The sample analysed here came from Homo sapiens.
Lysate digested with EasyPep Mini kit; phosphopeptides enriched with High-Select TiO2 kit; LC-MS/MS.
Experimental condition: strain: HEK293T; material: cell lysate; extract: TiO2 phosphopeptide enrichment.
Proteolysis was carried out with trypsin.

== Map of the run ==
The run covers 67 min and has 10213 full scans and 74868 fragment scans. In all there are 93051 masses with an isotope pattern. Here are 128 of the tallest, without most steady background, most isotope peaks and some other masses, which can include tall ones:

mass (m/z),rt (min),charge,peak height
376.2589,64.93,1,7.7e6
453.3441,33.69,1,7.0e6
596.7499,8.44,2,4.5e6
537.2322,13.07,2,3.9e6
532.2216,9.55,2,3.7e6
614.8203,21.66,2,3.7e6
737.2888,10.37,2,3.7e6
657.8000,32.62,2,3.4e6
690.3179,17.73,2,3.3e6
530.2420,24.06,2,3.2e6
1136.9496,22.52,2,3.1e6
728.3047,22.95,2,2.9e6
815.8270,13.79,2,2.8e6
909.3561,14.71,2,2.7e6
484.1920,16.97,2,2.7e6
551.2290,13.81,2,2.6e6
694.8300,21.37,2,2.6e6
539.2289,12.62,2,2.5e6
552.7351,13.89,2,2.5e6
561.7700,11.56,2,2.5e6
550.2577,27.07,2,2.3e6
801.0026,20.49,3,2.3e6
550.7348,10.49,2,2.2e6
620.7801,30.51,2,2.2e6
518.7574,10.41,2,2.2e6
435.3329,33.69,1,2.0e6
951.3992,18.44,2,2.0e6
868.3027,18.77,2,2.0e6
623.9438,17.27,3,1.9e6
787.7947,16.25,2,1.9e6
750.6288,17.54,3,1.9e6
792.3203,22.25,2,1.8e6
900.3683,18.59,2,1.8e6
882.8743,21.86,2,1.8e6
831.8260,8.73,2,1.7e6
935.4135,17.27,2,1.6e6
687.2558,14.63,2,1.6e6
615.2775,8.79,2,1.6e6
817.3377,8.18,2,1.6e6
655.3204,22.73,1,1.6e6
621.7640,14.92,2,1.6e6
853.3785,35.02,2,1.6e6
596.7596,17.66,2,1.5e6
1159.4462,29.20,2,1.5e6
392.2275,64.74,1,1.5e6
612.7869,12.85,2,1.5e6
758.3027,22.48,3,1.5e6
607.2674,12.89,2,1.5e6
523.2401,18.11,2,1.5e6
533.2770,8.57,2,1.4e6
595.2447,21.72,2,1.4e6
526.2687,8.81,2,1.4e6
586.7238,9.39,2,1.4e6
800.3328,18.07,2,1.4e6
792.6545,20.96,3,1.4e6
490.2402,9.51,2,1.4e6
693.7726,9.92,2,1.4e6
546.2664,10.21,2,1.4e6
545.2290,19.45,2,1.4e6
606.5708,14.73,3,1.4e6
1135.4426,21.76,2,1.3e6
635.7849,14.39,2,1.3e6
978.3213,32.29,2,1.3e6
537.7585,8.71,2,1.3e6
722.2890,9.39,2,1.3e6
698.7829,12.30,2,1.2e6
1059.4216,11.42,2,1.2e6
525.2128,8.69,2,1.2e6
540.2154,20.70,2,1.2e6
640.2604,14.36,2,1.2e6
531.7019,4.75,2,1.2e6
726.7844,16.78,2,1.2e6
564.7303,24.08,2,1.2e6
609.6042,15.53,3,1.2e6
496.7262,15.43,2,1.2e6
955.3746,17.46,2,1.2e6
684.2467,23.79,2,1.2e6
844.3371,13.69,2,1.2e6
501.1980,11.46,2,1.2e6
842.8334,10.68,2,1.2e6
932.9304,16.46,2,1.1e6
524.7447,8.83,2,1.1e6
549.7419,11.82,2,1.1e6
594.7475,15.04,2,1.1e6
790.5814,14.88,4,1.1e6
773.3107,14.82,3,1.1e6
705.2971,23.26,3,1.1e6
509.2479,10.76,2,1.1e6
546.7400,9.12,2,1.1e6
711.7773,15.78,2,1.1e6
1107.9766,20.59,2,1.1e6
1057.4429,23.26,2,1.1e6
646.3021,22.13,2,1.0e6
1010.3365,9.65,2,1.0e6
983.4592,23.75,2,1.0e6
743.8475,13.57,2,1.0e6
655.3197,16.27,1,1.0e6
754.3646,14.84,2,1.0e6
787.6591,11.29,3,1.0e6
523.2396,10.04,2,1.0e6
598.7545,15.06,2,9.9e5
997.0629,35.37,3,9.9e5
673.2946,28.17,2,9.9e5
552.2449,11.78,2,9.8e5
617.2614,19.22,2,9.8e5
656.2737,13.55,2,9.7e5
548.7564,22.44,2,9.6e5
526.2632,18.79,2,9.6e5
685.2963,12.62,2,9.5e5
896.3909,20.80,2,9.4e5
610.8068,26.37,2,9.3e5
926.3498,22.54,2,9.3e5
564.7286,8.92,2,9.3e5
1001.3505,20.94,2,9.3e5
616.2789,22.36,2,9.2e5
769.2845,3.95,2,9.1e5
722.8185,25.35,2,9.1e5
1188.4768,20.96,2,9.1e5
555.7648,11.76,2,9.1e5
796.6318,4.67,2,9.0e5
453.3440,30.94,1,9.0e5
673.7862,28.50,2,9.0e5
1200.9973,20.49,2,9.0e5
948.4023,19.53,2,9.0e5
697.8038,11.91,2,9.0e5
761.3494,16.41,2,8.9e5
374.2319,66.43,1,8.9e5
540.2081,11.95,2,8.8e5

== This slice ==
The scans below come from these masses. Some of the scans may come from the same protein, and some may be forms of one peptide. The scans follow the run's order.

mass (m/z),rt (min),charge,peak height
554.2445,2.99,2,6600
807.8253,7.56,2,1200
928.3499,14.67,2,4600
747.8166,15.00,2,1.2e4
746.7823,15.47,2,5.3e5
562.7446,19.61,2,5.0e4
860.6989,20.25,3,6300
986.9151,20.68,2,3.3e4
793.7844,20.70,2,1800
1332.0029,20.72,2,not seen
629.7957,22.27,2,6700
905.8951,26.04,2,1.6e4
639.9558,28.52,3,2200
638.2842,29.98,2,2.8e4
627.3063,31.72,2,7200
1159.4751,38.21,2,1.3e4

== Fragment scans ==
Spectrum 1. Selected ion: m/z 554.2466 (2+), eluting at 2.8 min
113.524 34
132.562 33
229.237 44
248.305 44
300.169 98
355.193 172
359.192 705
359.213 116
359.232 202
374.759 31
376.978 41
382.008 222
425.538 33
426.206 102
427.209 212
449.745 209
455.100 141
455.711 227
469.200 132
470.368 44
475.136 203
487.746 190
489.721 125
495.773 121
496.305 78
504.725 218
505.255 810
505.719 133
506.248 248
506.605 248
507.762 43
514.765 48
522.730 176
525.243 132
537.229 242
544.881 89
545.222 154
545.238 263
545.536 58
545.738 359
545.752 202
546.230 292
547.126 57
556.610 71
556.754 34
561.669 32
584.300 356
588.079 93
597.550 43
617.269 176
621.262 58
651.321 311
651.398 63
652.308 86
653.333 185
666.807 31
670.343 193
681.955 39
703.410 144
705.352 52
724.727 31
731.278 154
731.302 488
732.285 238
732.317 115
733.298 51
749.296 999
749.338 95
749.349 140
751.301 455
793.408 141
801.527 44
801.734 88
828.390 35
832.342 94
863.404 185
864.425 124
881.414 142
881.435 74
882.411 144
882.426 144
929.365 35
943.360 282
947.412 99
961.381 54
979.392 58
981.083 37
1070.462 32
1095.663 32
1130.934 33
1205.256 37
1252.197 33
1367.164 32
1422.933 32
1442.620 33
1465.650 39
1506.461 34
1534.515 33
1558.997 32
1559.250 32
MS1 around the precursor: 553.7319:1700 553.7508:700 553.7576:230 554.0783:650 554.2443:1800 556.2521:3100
Match: unknown

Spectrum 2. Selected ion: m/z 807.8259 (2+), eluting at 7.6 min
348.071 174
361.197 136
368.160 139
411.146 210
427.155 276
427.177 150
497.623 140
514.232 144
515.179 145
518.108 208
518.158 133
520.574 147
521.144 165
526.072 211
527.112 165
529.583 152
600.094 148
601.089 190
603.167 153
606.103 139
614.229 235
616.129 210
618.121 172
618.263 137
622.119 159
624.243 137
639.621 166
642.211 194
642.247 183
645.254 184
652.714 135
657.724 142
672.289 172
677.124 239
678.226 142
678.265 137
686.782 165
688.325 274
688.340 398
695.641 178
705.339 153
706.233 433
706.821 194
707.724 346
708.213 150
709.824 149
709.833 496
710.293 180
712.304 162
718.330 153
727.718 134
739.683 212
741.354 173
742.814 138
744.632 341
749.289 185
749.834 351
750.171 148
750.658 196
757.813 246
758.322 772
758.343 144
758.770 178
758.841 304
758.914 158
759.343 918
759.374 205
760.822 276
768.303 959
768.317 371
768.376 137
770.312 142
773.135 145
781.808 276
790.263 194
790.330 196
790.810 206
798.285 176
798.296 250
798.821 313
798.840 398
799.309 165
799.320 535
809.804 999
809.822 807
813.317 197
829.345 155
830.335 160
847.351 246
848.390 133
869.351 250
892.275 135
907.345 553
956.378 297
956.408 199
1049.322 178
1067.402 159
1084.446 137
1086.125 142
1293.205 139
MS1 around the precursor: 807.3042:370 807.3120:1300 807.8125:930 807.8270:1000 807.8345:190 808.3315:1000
Match: QNSNSQSTPGSS[Phospho]GQR (confidence 50%); alternatively QNSNSQSTPGS[Phospho]SGQR (confidence 40%)
From: Nuclear envelope pore membrane protein POM 121C (POM121C, A8CG34) (or a close relative)
Marked peaks, taking the likeliest candidate:
m/z 614.229: y5
m/z 768.303: y7 +PG
m/z 869.351: y8 +T
m/z 956.378: y9 +S
m/z 1084.446: y10 +Q
m/z 686.782: y13²⁺ +SNS
m/z 847.351: b8
m/z 1067.402: y10-NH3
m/z 678.265: y13-NH3²⁺
m/z 427.155: b4-NH3
m/z 642.247: b6-NH3
m/z 829.345: b8-H2O
m/z 830.335: b8-NH3
m/z 758.841: precursor-H3PO4²⁺
m/z 798.821: precursor-H2O²⁺
m/z 799.320: precursor-NH3²⁺

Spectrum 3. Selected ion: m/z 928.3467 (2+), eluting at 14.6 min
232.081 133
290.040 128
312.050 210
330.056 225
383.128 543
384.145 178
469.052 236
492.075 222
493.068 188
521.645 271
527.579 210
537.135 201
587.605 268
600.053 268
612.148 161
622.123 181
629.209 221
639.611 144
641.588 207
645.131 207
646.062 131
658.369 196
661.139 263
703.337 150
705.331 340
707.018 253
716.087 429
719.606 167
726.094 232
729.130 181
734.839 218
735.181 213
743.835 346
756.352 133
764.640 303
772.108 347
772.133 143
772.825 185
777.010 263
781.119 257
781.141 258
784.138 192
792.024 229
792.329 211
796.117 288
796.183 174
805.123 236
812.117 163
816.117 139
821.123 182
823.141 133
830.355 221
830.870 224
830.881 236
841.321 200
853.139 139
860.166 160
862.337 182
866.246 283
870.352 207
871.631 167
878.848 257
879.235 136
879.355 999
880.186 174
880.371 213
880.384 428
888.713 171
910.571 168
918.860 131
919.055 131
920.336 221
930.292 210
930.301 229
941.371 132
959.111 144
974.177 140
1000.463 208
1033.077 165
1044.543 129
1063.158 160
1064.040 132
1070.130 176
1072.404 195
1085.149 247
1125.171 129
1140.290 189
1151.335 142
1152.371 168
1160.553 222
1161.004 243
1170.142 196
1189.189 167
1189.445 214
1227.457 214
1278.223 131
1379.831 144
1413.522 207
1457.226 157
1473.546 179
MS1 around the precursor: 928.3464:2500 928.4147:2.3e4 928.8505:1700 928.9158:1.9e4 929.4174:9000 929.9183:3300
Match: none found

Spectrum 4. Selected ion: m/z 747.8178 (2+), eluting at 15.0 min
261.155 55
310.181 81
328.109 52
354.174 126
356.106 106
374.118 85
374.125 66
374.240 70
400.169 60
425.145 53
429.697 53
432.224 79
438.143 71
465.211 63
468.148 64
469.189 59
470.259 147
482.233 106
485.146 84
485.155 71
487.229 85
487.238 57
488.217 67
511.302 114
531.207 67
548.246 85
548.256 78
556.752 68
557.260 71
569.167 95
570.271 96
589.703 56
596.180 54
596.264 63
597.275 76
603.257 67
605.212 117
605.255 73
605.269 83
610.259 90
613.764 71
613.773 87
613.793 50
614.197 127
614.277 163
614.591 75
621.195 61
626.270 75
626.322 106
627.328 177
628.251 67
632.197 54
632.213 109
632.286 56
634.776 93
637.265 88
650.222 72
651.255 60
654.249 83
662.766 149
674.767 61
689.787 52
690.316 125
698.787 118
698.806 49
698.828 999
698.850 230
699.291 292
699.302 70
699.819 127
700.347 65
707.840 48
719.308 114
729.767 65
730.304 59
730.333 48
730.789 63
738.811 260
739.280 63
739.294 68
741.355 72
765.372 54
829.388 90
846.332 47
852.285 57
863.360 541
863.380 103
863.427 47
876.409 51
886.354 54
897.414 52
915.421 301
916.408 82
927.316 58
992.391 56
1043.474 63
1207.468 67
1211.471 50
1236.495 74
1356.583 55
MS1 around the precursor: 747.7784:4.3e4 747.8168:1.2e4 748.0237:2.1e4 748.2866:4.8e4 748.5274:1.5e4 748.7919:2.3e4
Match: GLNS[Phospho]QSSDDHLNK (confidence 99%)
From: Nuclear envelope pore membrane protein POM 121C (POM121C, A8CG34) (or a close relative)
Marked peaks:
m/z 261.155: y2 +NK
m/z 374.240: y3 +L
m/z 511.302: y4 +H
m/z 626.322: y5 +D
m/z 741.355: y6 +D
m/z 915.421: y8 +SS
m/z 1043.474: y9 +Q
m/z 662.766: y11²⁺ +NS[Phospho]
m/z 719.308: y12²⁺ +L
m/z 674.767: b12²⁺
m/z 897.414: y8-H2O
m/z 556.752: y10-H3PO4²⁺
m/z 613.773: y11-H3PO4²⁺
m/z 654.249: y11-NH3²⁺
m/z 354.174: b4-H3PO4
m/z 482.233: b5-H3PO4
m/z 650.222: b6-NH3
m/z 852.285: b8-NH3
m/z 886.354: b9-H3PO4
m/z 698.828: precursor-H3PO4²⁺
m/z 738.811: precursor-H2O²⁺
m/z 739.294: precursor-NH3²⁺

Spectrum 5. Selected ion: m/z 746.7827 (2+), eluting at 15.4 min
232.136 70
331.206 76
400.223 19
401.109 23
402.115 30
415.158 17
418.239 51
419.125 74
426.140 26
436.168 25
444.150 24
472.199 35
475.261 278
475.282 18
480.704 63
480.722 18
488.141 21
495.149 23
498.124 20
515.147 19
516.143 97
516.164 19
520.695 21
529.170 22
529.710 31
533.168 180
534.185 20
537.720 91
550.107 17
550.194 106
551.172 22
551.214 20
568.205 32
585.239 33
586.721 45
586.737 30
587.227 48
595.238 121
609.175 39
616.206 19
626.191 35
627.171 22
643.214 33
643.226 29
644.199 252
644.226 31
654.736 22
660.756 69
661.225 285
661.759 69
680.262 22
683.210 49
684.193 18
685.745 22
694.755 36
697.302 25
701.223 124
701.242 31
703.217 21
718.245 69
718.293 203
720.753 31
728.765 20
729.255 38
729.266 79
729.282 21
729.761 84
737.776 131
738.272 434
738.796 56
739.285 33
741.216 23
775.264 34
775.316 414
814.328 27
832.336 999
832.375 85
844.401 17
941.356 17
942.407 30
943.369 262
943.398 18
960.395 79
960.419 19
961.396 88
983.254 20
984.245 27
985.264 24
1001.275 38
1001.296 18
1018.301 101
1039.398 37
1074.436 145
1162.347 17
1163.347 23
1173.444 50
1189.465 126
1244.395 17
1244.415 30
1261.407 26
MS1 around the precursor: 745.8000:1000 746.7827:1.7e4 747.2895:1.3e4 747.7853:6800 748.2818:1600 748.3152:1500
Match: DGMDNQGGY[Phospho]GSVGR (confidence 99%)
From: Heterogeneous nuclear ribonucleoprotein H3 (HNRNPH3, P31942)
Marked peaks:
m/z 232.136: y2 +GR
m/z 331.206: y3 +V
m/z 418.239: y4 +S
m/z 475.261: y5 +G
m/z 718.293: y6 +Y[Phospho]
m/z 775.316: y7 +G
m/z 832.336: y8 +G
m/z 960.395: y9 +Q
m/z 480.704: y9²⁺
m/z 1074.436: y10 +N
m/z 537.720: y10²⁺
m/z 1189.465: y11 +D
m/z 595.238: y11²⁺
m/z 660.756: y12²⁺ +M
m/z 419.125: b4
m/z 533.168: b5 +N
m/z 661.225: b6 +Q
m/z 718.245: b7 +G
m/z 775.264: b8 +G
m/z 1018.301: b9 +Y[Phospho]
m/z 1162.347: b11 +GS
m/z 1261.407: b12 +V
m/z 400.223: y4-H2O
m/z 814.328: y8-H2O
m/z 943.369: y9-NH3
m/z 586.721: y11-NH3²⁺
m/z 680.262: y13-H2O²⁺
m/z 401.109: b4-H2O
m/z 515.147: b5-H2O
m/z 516.143: b5-NH3
m/z 643.214: b6-H2O
m/z 644.199: b6-NH3
m/z 701.223: b7-NH3
m/z 1001.275: b9-NH3
m/z 1244.395: b12-NH3
m/z 737.776: precursor-H2O²⁺
m/z 738.272: precursor-NH3²⁺
m/z 415.158: internal-DNQG
m/z 587.227: y11-NH3²⁺ 13C
m/z 961.396: y9 13C
m/z 1163.347: b11 13C

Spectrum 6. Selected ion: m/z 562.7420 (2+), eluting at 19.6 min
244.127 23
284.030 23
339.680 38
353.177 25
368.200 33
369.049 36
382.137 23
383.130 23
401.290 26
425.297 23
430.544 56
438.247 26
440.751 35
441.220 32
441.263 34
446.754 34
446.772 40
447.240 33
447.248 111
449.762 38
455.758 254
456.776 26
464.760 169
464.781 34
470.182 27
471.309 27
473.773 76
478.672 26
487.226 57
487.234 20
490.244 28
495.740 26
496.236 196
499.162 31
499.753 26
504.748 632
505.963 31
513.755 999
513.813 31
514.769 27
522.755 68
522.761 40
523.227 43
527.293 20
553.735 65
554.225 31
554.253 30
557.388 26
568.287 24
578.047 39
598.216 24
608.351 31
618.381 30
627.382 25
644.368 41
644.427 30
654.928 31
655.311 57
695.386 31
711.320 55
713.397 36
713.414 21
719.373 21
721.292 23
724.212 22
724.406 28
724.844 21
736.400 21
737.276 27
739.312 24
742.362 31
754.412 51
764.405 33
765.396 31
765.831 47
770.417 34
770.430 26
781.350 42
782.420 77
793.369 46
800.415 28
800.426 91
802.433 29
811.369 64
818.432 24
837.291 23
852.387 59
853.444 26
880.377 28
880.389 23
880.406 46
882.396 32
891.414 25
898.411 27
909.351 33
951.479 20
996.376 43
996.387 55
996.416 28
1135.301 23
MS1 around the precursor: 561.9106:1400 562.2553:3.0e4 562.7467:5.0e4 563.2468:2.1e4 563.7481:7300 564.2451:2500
Match: KSS[Phospho]SSS[Phospho]LLR (confidence 80%); alternatively KSS[Phospho]SS[Phospho]SLLR (confidence 10%)
From: Transmembrane protein 237 (TMEM237, Q96Q45)
Marked peaks, taking the likeliest candidate:
m/z 401.290: y3 +LLR
m/z 568.287: y4 +S[Phospho]
m/z 655.311: y5 +S
m/z 742.362: y6 +S
m/z 909.351: y7 +S[Phospho]
m/z 996.376: y8 +S
m/z 383.130: b3 +KSS[Phospho]
m/z 837.291: b7
m/z 644.368: y6-H3PO4
m/z 811.369: y7-H3PO4
m/z 898.411: y8-H3PO4
m/z 739.312: b7-H3PO4
m/z 852.387: b8-H3PO4
m/z 513.755: precursor-H3PO4²⁺
m/z 553.735: precursor-H2O²⁺
m/z 554.225: precursor-NH3²⁺

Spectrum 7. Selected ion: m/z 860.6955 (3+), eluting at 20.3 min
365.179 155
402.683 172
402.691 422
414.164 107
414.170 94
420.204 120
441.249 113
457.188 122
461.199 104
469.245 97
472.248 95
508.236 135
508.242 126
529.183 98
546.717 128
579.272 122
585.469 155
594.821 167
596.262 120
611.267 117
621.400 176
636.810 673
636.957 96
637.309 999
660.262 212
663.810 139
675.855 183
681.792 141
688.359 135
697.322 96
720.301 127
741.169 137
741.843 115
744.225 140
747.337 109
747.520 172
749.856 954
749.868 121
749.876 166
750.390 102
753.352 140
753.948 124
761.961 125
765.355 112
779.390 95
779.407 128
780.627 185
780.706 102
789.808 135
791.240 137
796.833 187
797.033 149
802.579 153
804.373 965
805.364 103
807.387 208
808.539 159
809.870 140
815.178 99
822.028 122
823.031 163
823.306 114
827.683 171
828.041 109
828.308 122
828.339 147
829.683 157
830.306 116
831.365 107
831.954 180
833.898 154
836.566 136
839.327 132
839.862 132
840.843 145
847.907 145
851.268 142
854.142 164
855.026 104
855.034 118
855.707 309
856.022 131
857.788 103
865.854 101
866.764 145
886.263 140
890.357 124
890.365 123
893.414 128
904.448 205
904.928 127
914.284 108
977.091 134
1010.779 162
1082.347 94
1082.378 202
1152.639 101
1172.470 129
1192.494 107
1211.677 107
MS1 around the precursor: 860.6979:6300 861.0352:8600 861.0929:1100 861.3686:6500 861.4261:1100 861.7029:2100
Match: QENSSNSS[Phospho]PAPEPNSAVPSDGTEAK (confidence 40%); alternatively QENSSNS[Phospho]SPAPEPNSAVPSDGTEAK (confidence 15%)
From: B-cell CLL/lymphoma 7 protein family member A (BCL7A, Q4VC05), if the peptide is right
Marked peaks, taking the likeliest candidate:
m/z 804.373: y8
m/z 402.691: y8²⁺
m/z 636.810: y13²⁺
m/z 749.856: y15²⁺ +PE
m/z 833.898: y17²⁺ +PA
m/z 660.262: b6
m/z 914.284: b8 +SS[Phospho]
m/z 1082.378: b10 +PA
m/z 579.272: y12-H2O²⁺
m/z 529.183: b5-NH3
m/z 828.041: precursor-H3PO4³⁺
m/z 855.026: precursor-NH3³⁺
m/z 637.309: y13²⁺ 13C

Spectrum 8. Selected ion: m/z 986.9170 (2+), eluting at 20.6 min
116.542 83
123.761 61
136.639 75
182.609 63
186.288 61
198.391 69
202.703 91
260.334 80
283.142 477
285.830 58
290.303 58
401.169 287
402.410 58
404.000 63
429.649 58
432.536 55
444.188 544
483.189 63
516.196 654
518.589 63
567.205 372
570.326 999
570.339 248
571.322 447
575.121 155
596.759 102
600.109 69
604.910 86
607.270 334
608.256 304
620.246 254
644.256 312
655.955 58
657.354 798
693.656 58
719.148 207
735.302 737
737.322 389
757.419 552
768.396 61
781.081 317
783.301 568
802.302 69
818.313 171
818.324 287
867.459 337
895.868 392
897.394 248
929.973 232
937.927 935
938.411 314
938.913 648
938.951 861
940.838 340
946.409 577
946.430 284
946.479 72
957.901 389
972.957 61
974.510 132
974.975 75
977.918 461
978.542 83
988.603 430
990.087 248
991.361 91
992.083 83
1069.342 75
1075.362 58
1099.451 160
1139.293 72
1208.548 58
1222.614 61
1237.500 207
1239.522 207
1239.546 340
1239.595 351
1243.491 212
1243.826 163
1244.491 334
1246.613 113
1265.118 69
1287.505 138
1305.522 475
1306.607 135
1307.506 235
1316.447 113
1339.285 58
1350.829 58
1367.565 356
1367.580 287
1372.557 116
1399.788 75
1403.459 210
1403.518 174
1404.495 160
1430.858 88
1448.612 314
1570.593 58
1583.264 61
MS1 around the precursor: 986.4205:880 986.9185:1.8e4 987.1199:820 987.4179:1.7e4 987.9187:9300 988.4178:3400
Match: AQENYEGSEEVS[Phospho]PPQTK (confidence 65%); alternatively AQENYEGS[Phospho]EEVSPPQTK (confidence 25%)
From: Ubiquitin carboxyl-terminal hydrolase 9X (USP9X, Q93008)
Marked peaks, taking the likeliest candidate:
m/z 570.326: y5
m/z 737.322: y6 +S[Phospho]
m/z 1367.565: y12
m/z 735.302: b6
m/z 1403.518: b12
m/z 867.459: y8-H3PO4
m/z 991.361: b9-NH3
m/z 1305.522: b12-H3PO4
m/z 937.927: precursor-H3PO4²⁺
m/z 977.918: precursor-H2O²⁺

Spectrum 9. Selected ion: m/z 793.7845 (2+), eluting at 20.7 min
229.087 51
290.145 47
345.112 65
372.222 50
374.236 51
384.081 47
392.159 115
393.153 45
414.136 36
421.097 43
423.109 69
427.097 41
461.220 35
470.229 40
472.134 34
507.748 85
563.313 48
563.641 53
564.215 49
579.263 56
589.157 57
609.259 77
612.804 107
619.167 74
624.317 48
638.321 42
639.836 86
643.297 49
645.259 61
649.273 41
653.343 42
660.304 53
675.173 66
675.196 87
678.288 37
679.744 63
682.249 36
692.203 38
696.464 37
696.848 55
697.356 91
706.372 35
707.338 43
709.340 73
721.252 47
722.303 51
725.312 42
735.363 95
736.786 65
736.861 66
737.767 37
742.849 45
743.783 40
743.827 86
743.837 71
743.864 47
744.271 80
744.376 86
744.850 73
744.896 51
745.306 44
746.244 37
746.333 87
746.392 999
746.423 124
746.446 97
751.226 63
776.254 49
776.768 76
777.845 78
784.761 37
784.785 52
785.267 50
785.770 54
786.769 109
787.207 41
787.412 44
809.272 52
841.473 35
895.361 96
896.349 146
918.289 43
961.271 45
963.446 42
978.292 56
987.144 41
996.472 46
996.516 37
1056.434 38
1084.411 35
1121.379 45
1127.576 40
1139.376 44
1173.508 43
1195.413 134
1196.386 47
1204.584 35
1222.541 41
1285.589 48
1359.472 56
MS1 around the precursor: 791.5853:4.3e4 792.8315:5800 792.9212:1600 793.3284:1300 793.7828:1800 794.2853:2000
Match: NNYGY[Phospho]GNDGFDDR (confidence 40%)
From: Heterogeneous nuclear ribonucleoprotein H3 (HNRNPH3, P31942), if the peptide is right
Marked peaks:
m/z 290.145: y2 +DR
m/z 609.259: y5 +GFD
m/z 895.361: y8 +GND
m/z 1195.413: y10 +GY[Phospho]
m/z 679.744: y11²⁺ +Y
m/z 392.159: b3 +NNY
m/z 692.203: b5 +GY[Phospho]
m/z 978.292: b8 +GND
m/z 1121.379: y9-NH3
m/z 675.173: b5-NH3
m/z 961.271: b8-NH3
m/z 784.785: precursor-H2O²⁺
m/z 785.267: precursor-NH3²⁺
m/z 785.770: precursor-NH3²⁺ 13C

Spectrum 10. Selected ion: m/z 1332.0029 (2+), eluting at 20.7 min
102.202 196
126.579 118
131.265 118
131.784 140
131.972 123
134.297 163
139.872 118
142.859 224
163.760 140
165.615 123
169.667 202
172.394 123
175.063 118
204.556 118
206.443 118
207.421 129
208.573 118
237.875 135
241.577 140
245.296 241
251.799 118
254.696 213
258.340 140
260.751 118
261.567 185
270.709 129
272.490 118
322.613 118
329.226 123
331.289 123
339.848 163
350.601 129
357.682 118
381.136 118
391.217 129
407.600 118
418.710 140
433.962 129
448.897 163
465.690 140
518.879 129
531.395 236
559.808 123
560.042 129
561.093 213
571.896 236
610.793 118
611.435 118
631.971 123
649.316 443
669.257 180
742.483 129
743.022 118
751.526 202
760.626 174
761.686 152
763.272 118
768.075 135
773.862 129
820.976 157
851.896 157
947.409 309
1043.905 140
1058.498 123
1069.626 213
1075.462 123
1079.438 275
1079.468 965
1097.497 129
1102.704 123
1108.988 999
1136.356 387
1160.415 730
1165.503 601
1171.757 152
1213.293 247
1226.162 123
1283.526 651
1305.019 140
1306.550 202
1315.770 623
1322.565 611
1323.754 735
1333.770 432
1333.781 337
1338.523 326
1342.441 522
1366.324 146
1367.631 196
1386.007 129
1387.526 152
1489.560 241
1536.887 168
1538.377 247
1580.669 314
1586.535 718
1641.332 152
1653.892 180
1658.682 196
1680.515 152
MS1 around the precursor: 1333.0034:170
Match: not identified

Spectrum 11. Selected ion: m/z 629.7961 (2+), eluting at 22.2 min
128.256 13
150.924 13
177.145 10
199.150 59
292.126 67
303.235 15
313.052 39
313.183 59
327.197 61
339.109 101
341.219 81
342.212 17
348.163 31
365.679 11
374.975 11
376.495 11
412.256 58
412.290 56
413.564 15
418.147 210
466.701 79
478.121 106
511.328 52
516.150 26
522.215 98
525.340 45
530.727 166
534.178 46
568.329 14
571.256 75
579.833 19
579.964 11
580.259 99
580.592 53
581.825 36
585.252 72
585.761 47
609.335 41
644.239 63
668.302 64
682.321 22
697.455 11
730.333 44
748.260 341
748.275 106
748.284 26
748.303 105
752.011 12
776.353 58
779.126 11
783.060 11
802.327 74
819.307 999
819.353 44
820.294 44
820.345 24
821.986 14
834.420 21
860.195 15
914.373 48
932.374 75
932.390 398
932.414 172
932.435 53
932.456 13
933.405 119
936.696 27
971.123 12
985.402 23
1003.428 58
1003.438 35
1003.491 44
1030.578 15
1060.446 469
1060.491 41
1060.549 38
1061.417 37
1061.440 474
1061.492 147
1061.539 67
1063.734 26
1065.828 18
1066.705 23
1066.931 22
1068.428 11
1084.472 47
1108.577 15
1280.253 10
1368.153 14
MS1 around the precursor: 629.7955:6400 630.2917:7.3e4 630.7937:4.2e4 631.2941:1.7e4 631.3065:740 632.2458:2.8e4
Match: VVGALASQDY[Phospho]R (confidence 99%)
From: Ataxin-1-like (ATXN1L, P0C7T5)
Marked peaks:
m/z 418.147: y2 +Y[Phospho]R
m/z 748.260: y5 +SQD
m/z 819.307: y6 +A
m/z 932.390: y7 +L
m/z 466.701: y7²⁺
m/z 1003.428: y8 +A
m/z 1060.446: y9 +G
m/z 530.727: y9²⁺
m/z 580.259: y10²⁺ +V
m/z 327.197: b4
m/z 511.328: b6 +LA
m/z 1084.472: b10
m/z 516.150: y3-NH3
m/z 914.373: y7-H2O
m/z 985.402: y8-H2O
m/z 522.215: y9-NH3²⁺
m/z 571.256: y10-H2O²⁺
m/z 341.219: internal-VGAL

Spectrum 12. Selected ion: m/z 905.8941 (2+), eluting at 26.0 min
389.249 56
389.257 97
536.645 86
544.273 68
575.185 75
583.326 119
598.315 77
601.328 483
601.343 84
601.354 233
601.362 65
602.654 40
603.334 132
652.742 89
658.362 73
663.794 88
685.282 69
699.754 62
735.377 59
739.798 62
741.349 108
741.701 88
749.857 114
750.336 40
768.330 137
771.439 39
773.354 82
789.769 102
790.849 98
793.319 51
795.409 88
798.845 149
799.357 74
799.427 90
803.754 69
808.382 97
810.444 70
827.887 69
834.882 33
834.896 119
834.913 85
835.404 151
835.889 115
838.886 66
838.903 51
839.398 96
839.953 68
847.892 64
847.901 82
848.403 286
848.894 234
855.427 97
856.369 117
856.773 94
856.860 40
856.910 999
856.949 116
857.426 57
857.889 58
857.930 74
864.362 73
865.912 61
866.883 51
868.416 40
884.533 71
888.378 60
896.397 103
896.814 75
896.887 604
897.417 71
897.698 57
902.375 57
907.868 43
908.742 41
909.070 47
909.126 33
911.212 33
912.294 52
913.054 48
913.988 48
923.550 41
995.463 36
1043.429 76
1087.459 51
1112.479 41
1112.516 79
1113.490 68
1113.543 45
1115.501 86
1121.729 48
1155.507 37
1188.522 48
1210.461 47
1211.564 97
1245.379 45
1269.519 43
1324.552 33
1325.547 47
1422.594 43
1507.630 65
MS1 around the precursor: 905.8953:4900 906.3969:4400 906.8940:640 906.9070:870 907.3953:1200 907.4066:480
Match: VDNLTY[Phospho]RTS[Phospho]PDTLR (confidence 50%); alternatively VDNLT[Phospho]YRTS[Phospho]PDTLR (confidence 20%); alternatively VDNLTYRT[Phospho]S[Phospho]PDTLR (confidence 15%)
From: Serine/arginine-rich splicing factor 2 (SRSF2, Q01130)
Marked peaks, taking the likeliest candidate:
m/z 389.249: y3 +TLR
m/z 601.328: y5 +PD
m/z 768.330: y6 +S[Phospho]
m/z 685.282: y10²⁺
m/z 798.845: y12²⁺ +NL
m/z 856.369: y13²⁺ +D
m/z 1210.461: b9
m/z 583.326: y5-H2O
m/z 749.857: y12-H3PO4²⁺
m/z 1112.479: b9-H3PO4
m/z 1324.552: b11-H3PO4
m/z 856.910: precursor-H3PO4²⁺
m/z 896.887: precursor-H2O²⁺
m/z 1325.547: b11-H3PO4 13C

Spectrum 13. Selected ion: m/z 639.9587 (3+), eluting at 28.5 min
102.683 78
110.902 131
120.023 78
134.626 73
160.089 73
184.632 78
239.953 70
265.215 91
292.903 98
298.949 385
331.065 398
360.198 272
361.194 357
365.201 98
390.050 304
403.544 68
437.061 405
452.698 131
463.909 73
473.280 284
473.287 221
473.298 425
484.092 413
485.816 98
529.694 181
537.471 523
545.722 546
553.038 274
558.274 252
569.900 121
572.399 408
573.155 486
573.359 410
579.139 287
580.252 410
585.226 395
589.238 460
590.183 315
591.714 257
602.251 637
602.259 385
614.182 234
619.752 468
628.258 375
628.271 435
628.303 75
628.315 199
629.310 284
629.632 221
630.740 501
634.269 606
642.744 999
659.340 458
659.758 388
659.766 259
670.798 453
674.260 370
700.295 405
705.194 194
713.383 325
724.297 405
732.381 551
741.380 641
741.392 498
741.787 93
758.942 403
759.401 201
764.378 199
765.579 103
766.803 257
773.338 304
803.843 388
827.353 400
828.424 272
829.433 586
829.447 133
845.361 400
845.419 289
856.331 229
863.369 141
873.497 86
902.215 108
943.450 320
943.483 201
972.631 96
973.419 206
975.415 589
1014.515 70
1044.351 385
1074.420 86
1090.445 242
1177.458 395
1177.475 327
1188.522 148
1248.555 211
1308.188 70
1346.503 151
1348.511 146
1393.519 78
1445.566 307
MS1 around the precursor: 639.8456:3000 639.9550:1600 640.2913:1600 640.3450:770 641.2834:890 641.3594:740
Match: VERENLSDY[Phospho]C[Carbamidomethyl]VLGQR (confidence 99%)
From: DNA-binding protein SATB2 (SATB2, Q9UPW6)
Marked peaks:
m/z 360.198: y3 +GQR
m/z 473.280: y4 +L
m/z 732.381: y6 +C[Carbamidomethyl]V
m/z 975.415: y7 +Y[Phospho]
m/z 1090.445: y8 +D
m/z 545.722: y8²⁺
m/z 1177.475: y9 +S
m/z 589.238: y9²⁺
m/z 845.361: y13²⁺
m/z 628.303: b5
m/z 741.392: b6 +L
m/z 828.424: b7 +S
m/z 943.450: b8 +D
m/z 1346.503: b10 +Y[Phospho]C[Carbamidomethyl]
m/z 1445.566: b11 +V
m/z 585.226: b9-NH3²⁺
m/z 863.369: b14-H2O²⁺
m/z 634.269: precursor-NH3³⁺

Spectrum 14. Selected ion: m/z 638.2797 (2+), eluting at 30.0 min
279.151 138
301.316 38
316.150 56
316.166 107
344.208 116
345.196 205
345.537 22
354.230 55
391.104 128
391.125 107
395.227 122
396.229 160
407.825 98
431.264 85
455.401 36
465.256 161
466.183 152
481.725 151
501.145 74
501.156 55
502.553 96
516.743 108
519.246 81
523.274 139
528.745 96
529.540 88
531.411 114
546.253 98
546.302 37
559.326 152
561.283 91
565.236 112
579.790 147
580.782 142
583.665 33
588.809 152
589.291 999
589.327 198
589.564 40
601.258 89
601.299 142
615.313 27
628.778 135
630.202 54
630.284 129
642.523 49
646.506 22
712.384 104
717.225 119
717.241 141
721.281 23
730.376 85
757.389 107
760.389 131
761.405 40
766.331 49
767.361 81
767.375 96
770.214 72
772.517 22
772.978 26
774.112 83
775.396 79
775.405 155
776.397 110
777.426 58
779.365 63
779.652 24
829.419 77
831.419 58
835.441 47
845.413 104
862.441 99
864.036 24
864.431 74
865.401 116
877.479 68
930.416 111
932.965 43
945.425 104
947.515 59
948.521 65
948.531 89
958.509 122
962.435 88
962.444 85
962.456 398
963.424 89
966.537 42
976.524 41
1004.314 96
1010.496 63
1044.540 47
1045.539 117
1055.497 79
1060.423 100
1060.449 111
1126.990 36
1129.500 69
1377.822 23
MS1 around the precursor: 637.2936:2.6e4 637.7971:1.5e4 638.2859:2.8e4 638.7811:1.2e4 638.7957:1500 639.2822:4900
Match: SKPVFSESLS[Phospho]D (confidence 95%)
From: Mitochondrial import inner membrane translocase subunit Tim8 A (TIMM8A, O60220)
Marked peaks:
m/z 501.156: y4
m/z 630.202: y5 +E
m/z 717.241: y6 +S
m/z 1060.423: y9 +PVF
m/z 559.326: b5
m/z 775.396: b7 +SE
m/z 862.441: b8 +S
m/z 316.150: y3-H3PO4
m/z 766.331: y7-H3PO4
m/z 865.401: y8-H3PO4
m/z 962.444: y9-H3PO4
m/z 395.227: b4-NH3
m/z 757.389: b7-H2O
m/z 845.413: b8-NH3
m/z 1044.540: b10-H3PO4
m/z 589.291: precursor-H3PO4²⁺

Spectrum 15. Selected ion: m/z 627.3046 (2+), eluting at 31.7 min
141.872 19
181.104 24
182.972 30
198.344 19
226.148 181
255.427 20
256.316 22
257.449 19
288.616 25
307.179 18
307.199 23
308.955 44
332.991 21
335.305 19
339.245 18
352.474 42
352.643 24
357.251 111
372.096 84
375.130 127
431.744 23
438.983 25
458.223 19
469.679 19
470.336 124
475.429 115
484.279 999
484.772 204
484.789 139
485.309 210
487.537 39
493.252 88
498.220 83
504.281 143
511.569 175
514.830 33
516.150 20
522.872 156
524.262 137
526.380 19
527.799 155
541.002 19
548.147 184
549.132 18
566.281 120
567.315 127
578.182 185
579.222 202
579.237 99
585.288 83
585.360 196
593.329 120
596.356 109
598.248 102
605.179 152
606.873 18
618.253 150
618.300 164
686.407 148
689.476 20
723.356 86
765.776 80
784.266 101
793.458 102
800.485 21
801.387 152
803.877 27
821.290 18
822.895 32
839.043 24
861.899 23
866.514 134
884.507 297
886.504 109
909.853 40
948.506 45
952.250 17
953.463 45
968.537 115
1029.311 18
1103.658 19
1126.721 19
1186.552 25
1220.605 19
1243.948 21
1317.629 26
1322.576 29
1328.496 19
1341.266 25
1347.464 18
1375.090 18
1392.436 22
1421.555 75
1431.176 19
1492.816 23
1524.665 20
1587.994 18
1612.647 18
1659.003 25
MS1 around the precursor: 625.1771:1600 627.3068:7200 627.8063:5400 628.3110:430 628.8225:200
Match: TST[Phospho]PTTDLPIK (confidence 85%); alternatively T[Phospho]STPTTDLPIK (confidence 5%); alternatively TS[Phospho]TPTTDLPIK (confidence 5%)
From: DNA-binding protein SATB2 (SATB2, Q9UPW6)
Marked peaks, taking the likeliest candidate:
m/z 357.251: y3 +PIK
m/z 470.336: y4 +L
m/z 585.360: y5 +D
m/z 686.407: y6 +T
m/z 884.507: y8 +PT
m/z 784.266: b7
m/z 484.279: y9-H3PO4²⁺
m/z 524.262: y9-H2O²⁺
m/z 527.799: y10-H3PO4²⁺
m/z 618.300: precursor-H2O²⁺

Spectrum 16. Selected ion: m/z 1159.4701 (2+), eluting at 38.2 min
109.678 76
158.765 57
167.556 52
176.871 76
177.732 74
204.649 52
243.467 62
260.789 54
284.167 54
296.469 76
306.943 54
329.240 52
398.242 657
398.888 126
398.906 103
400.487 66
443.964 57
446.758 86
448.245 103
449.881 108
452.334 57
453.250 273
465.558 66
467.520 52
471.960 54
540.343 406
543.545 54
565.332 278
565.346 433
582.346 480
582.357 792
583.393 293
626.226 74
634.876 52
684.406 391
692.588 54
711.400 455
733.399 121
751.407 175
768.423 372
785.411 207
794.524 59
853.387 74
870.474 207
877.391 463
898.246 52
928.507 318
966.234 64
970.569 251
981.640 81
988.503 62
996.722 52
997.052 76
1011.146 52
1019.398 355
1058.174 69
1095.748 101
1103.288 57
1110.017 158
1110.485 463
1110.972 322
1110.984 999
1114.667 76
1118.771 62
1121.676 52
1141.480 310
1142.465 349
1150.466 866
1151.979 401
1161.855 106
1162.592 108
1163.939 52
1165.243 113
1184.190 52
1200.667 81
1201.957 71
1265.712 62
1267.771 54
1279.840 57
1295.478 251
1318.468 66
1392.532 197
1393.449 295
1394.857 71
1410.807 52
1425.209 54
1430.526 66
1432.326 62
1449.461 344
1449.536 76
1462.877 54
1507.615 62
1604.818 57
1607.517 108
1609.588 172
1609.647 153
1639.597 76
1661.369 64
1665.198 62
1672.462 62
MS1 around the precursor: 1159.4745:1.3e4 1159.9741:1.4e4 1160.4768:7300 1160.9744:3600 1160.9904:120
Match: NGILAIEGTGSDVDDDMS[Phospho]GDEK (confidence 55%)
From: Ubiquitin carboxyl-terminal hydrolase 9X (USP9X, Q93008), if the peptide is right
Marked peaks:
m/z 1449.461: y13
m/z 1607.517: y15 +GT
m/z 398.242: b4
m/z 582.357: b6 +AI
m/z 711.400: b7 +E
m/z 768.423: b8 +G
m/z 565.332: b6-NH3
m/z 751.407: b8-NH3
m/z 1110.485: precursor-H3PO4²⁺
m/z 1150.466: precursor-H2O²⁺
m/z 1110.984: precursor-H3PO4²⁺ 13C

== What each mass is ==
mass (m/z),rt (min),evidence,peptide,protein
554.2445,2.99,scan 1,unassigned,-
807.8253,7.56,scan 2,QNSNSQSTPGSS[Phospho]GQR (site uncertain),POM121C (or a close relative)
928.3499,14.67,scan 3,unassigned,-
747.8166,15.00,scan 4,GLNS[Phospho]QSSDDHLNK,POM121C (or a close relative)
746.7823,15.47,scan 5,DGMDNQGGY[Phospho]GSVGR,HNRNPH3
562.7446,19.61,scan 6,KSS[Phospho]SSS[Phospho]LLR (site uncertain),TMEM237
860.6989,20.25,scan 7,QENSSNSS[Phospho]PAPEPNSAVPSDGTEAK (only a guess),"BCL7A, if the peptide is right"
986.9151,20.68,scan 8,AQENYEGSEEVS[Phospho]PPQTK (site uncertain),USP9X
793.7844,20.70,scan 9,NNYGY[Phospho]GNDGFDDR (only a guess),"HNRNPH3, if the peptide is right"
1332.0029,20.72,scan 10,unassigned,-
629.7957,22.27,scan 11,VVGALASQDY[Phospho]R,ATXN1L
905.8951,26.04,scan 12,VDNLTY[Phospho]RTS[Phospho]PDTLR (site uncertain),SRSF2
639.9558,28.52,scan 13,VERENLSDY[Phospho]C[Carbamidomethyl]VLGQR,SATB2
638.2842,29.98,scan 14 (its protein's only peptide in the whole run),SKPVFSESLS[Phospho]D,TIMM8A (rests on one peptide)
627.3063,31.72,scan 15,TST[Phospho]PTTDLPIK (site uncertain),SATB2
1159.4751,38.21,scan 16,NGILAIEGTGSDVDDDMS[Phospho]GDEK (uncertain),"USP9X, if the peptide is right"

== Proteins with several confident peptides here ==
- Scans 2 and 4: 2 peptides of Nuclear envelope pore membrane protein POM 121C (POM121C, A8CG34). These scans cover residues 352-364 and 467-481 of its 1229 residues. Each could also come from a close relative.
- Scans 13 and 15: 2 peptides of DNA-binding protein SATB2 (SATB2, Q9UPW6). These scans cover residues 237-251 and 465-475 of its 733 residues.